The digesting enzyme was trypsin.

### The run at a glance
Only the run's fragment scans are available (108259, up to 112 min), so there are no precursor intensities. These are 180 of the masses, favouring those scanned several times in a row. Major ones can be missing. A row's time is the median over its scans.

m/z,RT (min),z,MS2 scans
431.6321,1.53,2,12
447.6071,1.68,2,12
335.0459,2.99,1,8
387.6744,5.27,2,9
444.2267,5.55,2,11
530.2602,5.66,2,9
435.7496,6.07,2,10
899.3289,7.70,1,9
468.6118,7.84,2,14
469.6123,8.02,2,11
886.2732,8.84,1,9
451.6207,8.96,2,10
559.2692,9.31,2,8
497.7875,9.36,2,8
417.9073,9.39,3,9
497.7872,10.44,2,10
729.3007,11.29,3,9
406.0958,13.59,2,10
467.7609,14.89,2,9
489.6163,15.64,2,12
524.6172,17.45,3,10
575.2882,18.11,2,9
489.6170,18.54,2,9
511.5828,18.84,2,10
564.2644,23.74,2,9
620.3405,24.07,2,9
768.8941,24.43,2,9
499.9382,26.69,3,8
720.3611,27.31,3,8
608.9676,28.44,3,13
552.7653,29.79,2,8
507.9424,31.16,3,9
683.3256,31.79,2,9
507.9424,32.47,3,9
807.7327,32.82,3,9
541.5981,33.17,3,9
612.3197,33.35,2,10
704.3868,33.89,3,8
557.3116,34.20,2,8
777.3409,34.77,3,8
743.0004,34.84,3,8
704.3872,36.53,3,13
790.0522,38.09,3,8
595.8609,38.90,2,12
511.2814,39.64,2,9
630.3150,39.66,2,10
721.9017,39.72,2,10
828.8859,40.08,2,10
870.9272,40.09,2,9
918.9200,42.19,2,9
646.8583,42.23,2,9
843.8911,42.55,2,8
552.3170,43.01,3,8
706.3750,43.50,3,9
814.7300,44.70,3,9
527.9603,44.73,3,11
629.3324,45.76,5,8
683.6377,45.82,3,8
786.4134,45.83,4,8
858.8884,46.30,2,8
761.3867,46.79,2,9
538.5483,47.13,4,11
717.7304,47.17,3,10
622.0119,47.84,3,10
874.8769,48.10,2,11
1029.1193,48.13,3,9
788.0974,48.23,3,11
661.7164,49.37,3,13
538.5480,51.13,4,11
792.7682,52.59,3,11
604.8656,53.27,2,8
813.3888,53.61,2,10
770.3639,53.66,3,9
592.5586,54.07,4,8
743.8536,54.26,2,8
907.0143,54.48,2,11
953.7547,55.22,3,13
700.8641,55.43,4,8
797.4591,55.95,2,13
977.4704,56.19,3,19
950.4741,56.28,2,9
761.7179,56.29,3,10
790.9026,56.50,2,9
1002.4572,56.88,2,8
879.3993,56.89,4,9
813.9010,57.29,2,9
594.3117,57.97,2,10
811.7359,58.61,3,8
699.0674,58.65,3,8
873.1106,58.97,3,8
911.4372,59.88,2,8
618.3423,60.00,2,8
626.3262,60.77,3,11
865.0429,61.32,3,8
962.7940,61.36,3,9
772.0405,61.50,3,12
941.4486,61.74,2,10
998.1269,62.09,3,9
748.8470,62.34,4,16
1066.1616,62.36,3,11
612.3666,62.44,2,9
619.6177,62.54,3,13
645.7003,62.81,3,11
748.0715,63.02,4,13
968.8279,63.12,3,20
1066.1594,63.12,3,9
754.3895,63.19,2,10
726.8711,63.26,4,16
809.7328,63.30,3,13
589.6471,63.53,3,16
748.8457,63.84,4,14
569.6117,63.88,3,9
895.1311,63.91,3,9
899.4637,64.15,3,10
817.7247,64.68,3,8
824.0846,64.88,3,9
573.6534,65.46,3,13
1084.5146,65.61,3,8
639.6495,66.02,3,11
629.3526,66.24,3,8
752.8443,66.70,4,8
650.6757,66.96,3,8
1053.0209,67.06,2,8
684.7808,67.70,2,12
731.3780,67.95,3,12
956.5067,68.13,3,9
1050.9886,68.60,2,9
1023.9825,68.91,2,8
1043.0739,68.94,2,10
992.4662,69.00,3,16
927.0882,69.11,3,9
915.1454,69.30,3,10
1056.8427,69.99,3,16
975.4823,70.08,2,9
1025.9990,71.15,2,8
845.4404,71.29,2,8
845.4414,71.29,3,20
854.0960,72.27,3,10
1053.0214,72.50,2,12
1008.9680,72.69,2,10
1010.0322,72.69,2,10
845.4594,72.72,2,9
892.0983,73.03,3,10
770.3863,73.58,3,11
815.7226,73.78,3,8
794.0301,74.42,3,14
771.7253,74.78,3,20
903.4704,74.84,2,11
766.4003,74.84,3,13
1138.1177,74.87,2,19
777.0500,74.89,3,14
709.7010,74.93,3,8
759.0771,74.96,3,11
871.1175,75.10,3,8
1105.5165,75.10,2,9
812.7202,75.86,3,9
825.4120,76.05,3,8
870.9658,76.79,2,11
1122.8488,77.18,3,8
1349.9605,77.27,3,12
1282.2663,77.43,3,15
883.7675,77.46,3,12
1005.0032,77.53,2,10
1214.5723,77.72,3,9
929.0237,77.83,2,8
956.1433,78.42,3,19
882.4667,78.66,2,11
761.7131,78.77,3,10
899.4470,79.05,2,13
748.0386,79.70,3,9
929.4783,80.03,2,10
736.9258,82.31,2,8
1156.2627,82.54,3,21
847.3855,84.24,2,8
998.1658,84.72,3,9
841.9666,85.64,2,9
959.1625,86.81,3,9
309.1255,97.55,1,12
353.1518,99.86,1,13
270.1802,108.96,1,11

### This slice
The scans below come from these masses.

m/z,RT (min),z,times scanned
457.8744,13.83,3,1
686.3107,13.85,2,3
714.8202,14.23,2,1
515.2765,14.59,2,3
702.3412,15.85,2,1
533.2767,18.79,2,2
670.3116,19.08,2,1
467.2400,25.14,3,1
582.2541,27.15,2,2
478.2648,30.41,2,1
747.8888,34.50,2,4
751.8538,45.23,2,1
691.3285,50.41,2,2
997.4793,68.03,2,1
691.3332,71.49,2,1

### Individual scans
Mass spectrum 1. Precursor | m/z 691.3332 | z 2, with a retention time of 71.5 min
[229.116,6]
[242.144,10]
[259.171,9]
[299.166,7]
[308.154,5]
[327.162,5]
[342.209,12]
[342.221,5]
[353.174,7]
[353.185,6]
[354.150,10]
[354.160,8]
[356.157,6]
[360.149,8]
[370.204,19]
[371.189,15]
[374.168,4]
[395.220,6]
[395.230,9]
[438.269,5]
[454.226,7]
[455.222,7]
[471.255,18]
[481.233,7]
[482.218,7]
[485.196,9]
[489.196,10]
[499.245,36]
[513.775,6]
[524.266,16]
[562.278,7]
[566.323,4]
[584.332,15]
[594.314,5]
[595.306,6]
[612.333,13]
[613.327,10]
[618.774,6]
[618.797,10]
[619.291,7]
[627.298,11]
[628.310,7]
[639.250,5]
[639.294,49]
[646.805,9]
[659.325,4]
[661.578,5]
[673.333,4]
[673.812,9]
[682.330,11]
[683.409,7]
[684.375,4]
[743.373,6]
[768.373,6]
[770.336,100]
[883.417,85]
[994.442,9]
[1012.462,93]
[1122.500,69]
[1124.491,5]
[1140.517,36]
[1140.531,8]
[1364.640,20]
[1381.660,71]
Annotation: {"b3": 242.14, "a4": 342.21, "b4-17": 353.19, "b4": 370.20, "internal LQE": 371.19, "y3": 395.23, "a5": 471.26, "b5-18": 481.23, "b5-17": 482.22, "internal EIMD": 489.20, "b5": 499.25, "y4": 524.27, "b6-18": 594.31, "b6-17": 595.31, "b6": 612.33, "y10-17^2": 618.80, "y10^2": 627.30, "y5": 639.29, "y11-18^2": 646.81, "parent-18^2": 682.33, "b7": 743.37, "y6": 770.34, "y7": 883.42, "y8-18": 994.44, "y8": 1012.46, "y9-18": 1122.50, "y9": 1140.53, "parent": 1381.66}
Potential peptides:
1. AGLQEIMDEFTK | secure

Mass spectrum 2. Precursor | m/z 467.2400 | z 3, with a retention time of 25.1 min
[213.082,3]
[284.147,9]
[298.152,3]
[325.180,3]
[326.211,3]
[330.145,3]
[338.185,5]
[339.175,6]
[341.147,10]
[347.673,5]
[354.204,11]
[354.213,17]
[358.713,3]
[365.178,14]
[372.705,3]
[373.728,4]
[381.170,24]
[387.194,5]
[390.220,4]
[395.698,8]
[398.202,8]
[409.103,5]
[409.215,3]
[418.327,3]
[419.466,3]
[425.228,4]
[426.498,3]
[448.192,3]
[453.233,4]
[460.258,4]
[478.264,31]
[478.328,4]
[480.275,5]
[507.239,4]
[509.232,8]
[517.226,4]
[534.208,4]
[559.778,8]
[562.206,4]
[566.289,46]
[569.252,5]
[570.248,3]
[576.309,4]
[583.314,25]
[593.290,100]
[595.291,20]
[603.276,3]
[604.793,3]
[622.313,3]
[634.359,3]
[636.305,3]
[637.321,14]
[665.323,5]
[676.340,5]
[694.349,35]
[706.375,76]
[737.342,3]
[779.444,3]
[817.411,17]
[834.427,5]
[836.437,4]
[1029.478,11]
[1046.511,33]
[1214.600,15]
Annotation: {"b7^2": 347.67, "b4": 354.21, "y3": 365.18, "b8-17^2": 395.70, "y7-17^2": 409.22, "y4-18": 460.26, "y4": 478.26, "internal PAPDQ": 509.23, "b6": 566.29, "internal PDQLD": 569.25, "y5": 593.29, "internal PAPDQL": 622.31, "b7-18": 676.34, "b7": 694.35, "y6": 706.38, "y7-17": 817.41, "y7": 834.43, "y9-17": 1029.48, "y9": 1046.51, "y11": 1214.60}
Potential peptides:
1. GKPAPDQLDLSMK | secure

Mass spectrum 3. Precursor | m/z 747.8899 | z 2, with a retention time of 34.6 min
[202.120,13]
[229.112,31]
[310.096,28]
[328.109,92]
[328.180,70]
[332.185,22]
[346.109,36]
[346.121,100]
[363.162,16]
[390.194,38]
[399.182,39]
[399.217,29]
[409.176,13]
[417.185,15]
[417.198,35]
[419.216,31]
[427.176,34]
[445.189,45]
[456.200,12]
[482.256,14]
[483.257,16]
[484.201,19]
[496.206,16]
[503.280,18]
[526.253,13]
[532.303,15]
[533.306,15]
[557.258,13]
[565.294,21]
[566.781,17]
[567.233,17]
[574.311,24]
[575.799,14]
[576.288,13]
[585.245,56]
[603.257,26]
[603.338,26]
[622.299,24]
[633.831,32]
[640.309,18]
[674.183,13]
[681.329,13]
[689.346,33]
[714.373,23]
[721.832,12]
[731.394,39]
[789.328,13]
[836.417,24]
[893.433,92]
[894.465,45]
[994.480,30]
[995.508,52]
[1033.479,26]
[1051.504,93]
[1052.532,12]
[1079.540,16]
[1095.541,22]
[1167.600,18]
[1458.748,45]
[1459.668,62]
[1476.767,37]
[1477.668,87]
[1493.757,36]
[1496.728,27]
Annotation: {"b2": 229.11, "b3": 328.18, "y4": 332.19, "b4": 399.22, "y5": 419.22, "b5-18": 482.26, "y6": 532.30, "y7": 603.34, "y13^2": 633.83, "y8-17": 714.37, "y8": 731.39, "y9": 894.47, "y10": 995.51, "y11-17": 1079.54, "y12": 1167.60}
Potential peptides:
1. EVVATTYQAISGAGK | secure

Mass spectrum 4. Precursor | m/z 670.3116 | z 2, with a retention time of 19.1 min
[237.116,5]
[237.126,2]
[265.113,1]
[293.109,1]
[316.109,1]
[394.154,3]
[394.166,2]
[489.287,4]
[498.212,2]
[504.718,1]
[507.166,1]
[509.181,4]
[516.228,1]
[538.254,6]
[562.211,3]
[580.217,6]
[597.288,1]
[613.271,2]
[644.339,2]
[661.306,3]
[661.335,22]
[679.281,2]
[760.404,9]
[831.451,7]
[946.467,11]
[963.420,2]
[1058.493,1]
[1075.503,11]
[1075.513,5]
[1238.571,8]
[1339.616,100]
Annotation: {"a2": 237.13, "b2": 265.11, "internal YE": 293.11, "internal EDA": 316.11, "b3": 394.17, "y3": 489.29, "b4": 509.18, "y9^2": 538.25, "b5-18": 562.21, "b5": 580.22, "parent-18^2": 661.31, "y5": 661.34, "b6": 679.28, "y6": 760.40, "y7": 831.45, "y8": 946.47, "y9-17": 1058.49, "y9": 1075.51, "y10": 1238.57, "parent": 1339.62}
Potential peptides:
1. TYEDAVGDRWK | secure

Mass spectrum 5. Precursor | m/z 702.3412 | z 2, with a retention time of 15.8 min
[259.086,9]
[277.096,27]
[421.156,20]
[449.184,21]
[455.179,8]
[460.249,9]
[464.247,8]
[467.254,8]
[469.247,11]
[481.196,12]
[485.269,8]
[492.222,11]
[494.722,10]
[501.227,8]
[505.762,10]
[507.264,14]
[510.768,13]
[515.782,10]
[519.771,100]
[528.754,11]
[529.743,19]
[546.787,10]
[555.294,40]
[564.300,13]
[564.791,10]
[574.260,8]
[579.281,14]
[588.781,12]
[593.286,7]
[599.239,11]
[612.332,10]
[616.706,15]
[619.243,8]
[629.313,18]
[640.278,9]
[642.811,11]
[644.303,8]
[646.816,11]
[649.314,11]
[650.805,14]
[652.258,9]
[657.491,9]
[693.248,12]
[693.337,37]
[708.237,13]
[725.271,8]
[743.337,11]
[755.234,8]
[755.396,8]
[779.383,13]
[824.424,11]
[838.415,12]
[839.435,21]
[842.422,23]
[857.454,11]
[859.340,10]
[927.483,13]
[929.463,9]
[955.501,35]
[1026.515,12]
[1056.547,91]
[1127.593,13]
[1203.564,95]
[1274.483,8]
Annotation: {"y2-18": 259.09, "y2": 277.10, "y4": 449.18, "b9-18^2": 469.25, "b10-18^2": 519.77, "b11-18^2": 555.29, "b11^2": 564.30, "y11-18^2": 593.29, "b6": 612.33, "y12-17^2": 644.30, "parent-18^2": 693.34, "b8": 842.42, "b9": 955.50, "b10": 1056.55, "b11": 1127.59, "y11": 1203.56}
Potential peptides:
1. VTPKGETELTAEE | secure

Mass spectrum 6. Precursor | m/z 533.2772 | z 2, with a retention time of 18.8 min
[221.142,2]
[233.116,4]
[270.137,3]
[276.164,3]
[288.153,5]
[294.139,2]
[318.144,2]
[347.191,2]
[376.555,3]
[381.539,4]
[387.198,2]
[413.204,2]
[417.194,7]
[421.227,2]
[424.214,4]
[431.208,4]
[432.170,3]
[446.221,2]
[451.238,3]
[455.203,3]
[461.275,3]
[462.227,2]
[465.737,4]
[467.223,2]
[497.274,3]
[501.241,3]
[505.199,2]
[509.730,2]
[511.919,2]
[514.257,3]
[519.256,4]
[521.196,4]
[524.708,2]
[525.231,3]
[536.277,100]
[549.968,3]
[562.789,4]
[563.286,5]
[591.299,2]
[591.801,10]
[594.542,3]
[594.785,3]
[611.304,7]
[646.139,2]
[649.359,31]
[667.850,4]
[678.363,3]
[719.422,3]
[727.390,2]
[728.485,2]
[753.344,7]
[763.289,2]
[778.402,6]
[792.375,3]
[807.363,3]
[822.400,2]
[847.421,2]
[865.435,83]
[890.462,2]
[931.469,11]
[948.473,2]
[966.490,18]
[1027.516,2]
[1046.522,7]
Annotation: {"y2": 276.16, "b3": 288.15, "b4": 417.19, "y7-18^2": 424.21, "internal TSEI": 431.21, "y4-17": 519.26, "y4": 536.28, "y5": 649.36, "y6": 778.40, "y7-18": 847.42, "y7": 865.44, "y8-18": 948.47}
Potential peptides:
1. VTSEIPYTR | secure

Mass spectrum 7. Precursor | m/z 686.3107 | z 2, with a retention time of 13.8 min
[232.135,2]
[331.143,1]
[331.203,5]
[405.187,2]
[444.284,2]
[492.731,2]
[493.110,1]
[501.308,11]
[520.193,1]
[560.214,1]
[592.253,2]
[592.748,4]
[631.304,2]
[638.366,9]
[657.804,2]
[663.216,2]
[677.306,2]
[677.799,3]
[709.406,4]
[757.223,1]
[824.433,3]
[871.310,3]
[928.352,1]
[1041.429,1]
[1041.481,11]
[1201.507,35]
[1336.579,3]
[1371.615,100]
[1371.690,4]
Annotation: {"y2": 232.14, "b3": 331.14, "y3": 331.20, "y4": 444.28, "y9^2": 492.73, "internal C[Carbamidomethyl]GC[Carbamidomethyl]D": 493.11, "y5": 501.31, "y11-18^2": 592.25, "y11-17^2": 592.75, "y6": 638.37, "y12^2": 657.80, "b6": 663.22, "parent-18^2": 677.31, "parent-17^2": 677.80, "y7": 709.41, "y8": 824.43, "b8": 871.31, "b9": 928.35, "b10": 1041.43, "y10": 1041.48, "y11": 1201.51, "parent": 1371.62}
Potential peptides:
1. GIC[Carbamidomethyl]GC[Carbamidomethyl]DAHGIVGR | secure

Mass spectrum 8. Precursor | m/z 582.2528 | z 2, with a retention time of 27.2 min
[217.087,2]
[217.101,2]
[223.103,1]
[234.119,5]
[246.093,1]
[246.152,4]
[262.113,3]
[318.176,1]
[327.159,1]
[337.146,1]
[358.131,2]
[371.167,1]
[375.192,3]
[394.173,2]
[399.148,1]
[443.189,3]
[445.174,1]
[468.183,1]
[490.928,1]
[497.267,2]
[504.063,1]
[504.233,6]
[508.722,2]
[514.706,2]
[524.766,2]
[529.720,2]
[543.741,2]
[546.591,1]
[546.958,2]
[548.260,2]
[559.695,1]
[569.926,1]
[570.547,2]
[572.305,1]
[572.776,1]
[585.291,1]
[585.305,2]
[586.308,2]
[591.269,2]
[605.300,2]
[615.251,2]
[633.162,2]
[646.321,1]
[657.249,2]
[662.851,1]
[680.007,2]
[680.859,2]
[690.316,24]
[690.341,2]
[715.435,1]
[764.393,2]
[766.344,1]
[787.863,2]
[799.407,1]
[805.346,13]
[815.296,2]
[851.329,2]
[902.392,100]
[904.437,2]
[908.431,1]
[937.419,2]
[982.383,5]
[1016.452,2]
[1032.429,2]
Annotation: {"a2": 234.12, "y2": 246.15, "b2": 262.11, "y5-17^2": 337.15, "y3": 375.19, "y6-18^2": 394.17, "y7-17^2": 443.19, "y4": 504.23, "y8^2": 508.72, "internal PDWEE": 657.25, "y5": 690.32, "y6": 805.35, "y7": 902.39, "y8": 1016.45}
Potential peptides:
1. FNPDWEEAR | secure

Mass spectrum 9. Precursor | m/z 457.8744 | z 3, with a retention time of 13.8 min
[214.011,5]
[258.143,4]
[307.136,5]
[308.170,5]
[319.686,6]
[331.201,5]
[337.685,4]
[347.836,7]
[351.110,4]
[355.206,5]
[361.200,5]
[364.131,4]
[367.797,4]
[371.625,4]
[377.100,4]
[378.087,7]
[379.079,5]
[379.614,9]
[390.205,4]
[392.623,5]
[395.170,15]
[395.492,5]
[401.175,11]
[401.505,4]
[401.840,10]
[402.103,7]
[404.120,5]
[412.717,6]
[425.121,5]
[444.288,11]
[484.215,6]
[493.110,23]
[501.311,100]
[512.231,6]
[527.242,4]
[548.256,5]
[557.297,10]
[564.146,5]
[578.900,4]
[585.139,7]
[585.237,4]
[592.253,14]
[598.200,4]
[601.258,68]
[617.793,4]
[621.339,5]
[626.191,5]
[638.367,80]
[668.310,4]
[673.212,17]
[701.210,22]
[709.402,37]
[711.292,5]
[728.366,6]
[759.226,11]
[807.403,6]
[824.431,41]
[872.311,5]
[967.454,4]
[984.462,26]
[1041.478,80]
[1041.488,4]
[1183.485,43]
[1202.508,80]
Same neutral mass as scan 7, at another charge and at about the same time. Shared peaks include that scan's y3, y4, y5, y6, y7, y8 and y10.
Annotation: {"internal HGI": 308.17, "y6^2": 319.69, "y3": 331.20, "y7^2": 355.21, "internal C[Carbamidomethyl]GC[Carbamidomethyl]": 378.09, "y11^3": 401.18, "internal GC[Carbamidomethyl]DA": 404.12, "y8^2": 412.72, "y4": 444.29, "y9-17^2": 484.22, "internal C[Carbamidomethyl]GC[Carbamidomethyl]D": 493.11, "y5": 501.31, "y10-18^2": 512.23, "y11-18^2": 592.25, "y11^2": 601.26, "y6-17": 621.34, "y6": 638.37, "y7": 709.40, "y8-17": 807.40, "y8": 824.43, "y9": 984.46, "y10": 1041.49, "y11-18": 1183.49}
Potential peptides:
1. GIC[Carbamidomethyl]GC[Carbamidomethyl]DAHGIVGR | secure

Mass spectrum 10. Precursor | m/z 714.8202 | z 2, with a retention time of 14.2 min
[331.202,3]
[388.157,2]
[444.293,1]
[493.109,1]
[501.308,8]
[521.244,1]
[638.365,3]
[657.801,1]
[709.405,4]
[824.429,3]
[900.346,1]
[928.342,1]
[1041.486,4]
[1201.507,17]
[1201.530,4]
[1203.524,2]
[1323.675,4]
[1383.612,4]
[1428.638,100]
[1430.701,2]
Relative to scan 7, the neutral mass is about 57.02 Da heavier. Recurring here: that scan's y4, y5, y6, y7, y8, y10, y11 and y12^2. Shifted by that mass, divided by the ion's charge: that scan's b3 to 388.16, b8 to 928.34, y9^2 to 521.24 (y10^2 here).
Annotation: {"y3": 331.20, "b3": 388.16, "y4": 444.29, "y5": 501.31, "y10^2": 521.24, "y6": 638.37, "y12^2": 657.80, "y7": 709.41, "y8": 824.43, "b8": 928.34, "y10": 1041.49, "y11": 1201.53, "parent": 1428.64}
Potential peptides:
1. [Carbamidomethyl]-GIC[Carbamidomethyl]GC[Carbamidomethyl]DAHGIVGR | probable

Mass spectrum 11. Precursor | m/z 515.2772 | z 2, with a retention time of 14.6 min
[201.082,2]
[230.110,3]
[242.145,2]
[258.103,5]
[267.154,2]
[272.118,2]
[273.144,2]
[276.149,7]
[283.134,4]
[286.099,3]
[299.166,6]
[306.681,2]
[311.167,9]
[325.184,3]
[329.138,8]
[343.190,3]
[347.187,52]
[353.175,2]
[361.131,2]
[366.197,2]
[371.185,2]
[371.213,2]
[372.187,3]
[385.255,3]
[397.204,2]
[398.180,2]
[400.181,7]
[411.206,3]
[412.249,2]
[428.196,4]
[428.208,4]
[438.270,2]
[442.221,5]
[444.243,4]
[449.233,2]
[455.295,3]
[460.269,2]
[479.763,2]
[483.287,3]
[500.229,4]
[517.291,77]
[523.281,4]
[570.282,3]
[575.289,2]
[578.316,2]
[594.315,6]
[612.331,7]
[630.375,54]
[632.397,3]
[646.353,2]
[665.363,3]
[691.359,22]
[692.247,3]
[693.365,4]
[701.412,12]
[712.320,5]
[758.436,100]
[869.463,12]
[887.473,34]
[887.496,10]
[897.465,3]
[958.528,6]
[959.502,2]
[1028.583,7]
Annotation: {"b3": 272.12, "y2": 276.15, "internal GAIG": 299.17, "y6-18^2": 306.68, "b4": 329.14, "y3": 347.19, "internal EGAI": 371.19, "y8-17^2": 371.21, "a5": 372.19, "b5": 400.18, "y9^2": 444.24, "y4": 460.27, "y10^2": 479.76, "y5": 517.29, "b7": 570.28, "y6": 630.38, "b8-18": 665.36, "y7": 701.41, "y8": 758.44, "y9-18": 869.46, "y9": 887.47, "y10": 958.53}
Potential peptides:
1. AAEGAIGIAEK | secure

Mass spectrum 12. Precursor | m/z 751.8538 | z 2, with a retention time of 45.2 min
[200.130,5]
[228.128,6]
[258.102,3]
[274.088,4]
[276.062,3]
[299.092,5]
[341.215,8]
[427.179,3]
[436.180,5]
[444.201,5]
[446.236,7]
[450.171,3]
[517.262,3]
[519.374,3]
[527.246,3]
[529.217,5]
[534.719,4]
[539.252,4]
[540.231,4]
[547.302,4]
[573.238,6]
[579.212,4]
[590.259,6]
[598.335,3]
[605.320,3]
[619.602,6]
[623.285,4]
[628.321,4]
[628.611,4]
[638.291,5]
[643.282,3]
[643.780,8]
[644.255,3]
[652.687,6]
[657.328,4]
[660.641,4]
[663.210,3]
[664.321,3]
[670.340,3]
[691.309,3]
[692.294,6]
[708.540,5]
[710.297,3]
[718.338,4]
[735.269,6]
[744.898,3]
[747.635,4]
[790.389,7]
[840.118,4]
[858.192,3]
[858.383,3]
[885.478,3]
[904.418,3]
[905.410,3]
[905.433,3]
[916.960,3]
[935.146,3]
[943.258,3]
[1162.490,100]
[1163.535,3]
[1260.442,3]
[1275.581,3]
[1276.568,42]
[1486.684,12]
Annotation: {"b3": 341.22, "y7-18^2": 444.20, "y3": 450.17, "y9-17^2": 573.24, "y10^2": 638.29, "y5": 692.29, "y7": 905.41, "y9": 1162.49, "y10": 1275.58}
Potential peptides:
1. NILPC[Carbamidomethyl]NVEIC[Carbamidomethyl]DR | uncertain

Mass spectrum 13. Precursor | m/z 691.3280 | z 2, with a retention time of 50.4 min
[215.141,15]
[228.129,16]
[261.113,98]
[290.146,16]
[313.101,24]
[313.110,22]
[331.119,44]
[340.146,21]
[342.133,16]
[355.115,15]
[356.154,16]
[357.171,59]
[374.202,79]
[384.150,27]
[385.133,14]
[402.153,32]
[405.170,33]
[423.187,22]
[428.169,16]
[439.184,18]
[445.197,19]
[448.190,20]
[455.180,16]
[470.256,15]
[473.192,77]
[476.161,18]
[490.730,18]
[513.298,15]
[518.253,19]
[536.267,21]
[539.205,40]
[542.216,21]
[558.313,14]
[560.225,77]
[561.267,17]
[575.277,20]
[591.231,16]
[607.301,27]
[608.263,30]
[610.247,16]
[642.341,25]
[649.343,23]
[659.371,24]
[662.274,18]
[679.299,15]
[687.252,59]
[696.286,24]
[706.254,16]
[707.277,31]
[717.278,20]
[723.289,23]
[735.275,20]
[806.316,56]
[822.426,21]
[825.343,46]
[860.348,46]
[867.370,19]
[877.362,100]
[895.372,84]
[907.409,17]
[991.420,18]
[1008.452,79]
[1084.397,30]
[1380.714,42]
Annotation: {"y2": 261.11, "b3-18": 313.11, "b3": 331.12, "y3-17": 357.17, "y3": 374.20, "b4-18": 384.15, "b4-17": 385.13, "b4": 402.15, "a5": 445.20, "b5-18": 455.18, "y4-17": 470.26, "b5": 473.19, "b6-18": 542.22, "y5": 558.31, "b6": 560.23, "y6-17": 642.34, "y6": 659.37, "b7-17": 706.25, "b7": 723.29, "b8-18": 806.32, "y7": 822.43, "a9": 867.37, "b9-18": 877.36, "b9": 895.37, "b10-17": 991.42, "b10": 1008.45}
Potential peptides:
1. TDNAASYTALLNQ | secure

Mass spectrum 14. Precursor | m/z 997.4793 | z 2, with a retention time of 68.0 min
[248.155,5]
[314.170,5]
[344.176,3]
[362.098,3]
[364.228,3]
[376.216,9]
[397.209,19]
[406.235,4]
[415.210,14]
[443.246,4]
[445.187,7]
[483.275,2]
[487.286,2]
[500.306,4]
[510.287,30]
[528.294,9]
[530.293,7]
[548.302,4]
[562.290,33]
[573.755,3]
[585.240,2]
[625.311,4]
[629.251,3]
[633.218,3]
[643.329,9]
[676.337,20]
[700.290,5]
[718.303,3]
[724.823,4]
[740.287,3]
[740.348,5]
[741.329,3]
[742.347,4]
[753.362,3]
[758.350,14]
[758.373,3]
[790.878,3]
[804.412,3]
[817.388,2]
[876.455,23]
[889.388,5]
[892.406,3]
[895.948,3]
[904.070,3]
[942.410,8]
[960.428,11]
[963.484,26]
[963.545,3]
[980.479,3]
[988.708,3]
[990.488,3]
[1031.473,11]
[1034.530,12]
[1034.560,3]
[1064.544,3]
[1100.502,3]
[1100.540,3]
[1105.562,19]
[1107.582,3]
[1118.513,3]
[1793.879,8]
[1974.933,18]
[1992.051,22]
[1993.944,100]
Annotation: {"b3": 314.17, "internal DDM": 362.10, "y3": 376.22, "b4-18": 397.21, "internal LTID": 443.25, "a5": 500.31, "b5-18": 510.29, "b5": 528.29, "y4": 562.29, "b6-18": 625.31, "b6": 643.33, "y5": 676.34, "y13-18^2": 724.82, "b7-18": 740.35, "b7": 758.35, "y7": 876.46, "b8": 889.39, "b9-18": 942.41, "b9": 960.43, "y8": 963.48, "b10": 1031.47, "y9": 1034.53, "b11-18": 1100.50, "y10": 1105.56, "b11": 1118.51, "y16": 1793.88, "parent": 1993.94}
Potential peptides:
1. AELTIDDMAASSLNWQTK | secure

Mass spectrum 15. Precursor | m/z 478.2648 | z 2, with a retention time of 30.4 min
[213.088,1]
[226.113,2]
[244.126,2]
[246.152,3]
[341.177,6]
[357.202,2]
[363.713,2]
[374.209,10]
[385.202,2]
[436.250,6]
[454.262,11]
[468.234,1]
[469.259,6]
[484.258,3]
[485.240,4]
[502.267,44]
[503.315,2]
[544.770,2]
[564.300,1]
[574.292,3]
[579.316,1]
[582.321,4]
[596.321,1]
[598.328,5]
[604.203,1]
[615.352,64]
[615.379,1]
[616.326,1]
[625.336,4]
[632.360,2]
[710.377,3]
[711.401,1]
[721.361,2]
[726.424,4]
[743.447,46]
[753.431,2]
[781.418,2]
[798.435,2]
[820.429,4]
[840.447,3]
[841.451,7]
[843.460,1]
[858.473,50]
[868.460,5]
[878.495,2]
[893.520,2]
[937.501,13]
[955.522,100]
Annotation: {"b2": 213.09, "internal DK": 244.13, "y2": 246.15, "b3": 341.18, "y6-17^2": 363.71, "y3": 374.21, "b4-18": 436.25, "b4": 454.26, "parent-18^2": 469.26, "y4-18": 484.26, "y4-17": 485.24, "y4": 502.27, "b5-18": 564.30, "b5": 582.32, "y5-17": 598.33, "y5": 615.35, "b6": 710.38, "y6-17": 726.42, "y6": 743.45, "b7": 781.42, "y7-18": 840.45, "y7-17": 841.45, "y7": 858.47, "parent": 955.52}
Potential peptides:
1. PDKLQQAR | secure

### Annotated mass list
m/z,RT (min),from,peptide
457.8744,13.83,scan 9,GIC[Carbamidomethyl]GC[Carbamidomethyl]DAHGIVGR
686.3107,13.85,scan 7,GIC[Carbamidomethyl]GC[Carbamidomethyl]DAHGIVGR
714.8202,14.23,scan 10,[Carbamidomethyl]-GIC[Carbamidomethyl]GC[Carbamidomethyl]DAHGIVGR
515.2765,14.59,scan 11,AAEGAIGIAEK
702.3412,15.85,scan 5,VTPKGETELTAEE
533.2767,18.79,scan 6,VTSEIPYTR
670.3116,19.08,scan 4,TYEDAVGDRWK
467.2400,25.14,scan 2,GKPAPDQLDLSMK
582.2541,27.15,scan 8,FNPDWEEAR
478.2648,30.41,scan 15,PDKLQQAR
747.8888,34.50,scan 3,EVVATTYQAISGAGK
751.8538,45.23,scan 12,NILPC[Carbamidomethyl]NVEIC[Carbamidomethyl]DR (only a guess)
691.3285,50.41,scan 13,TDNAASYTALLNQ
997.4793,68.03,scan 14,AELTIDDMAASSLNWQTK
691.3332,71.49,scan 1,AGLQEIMDEFTK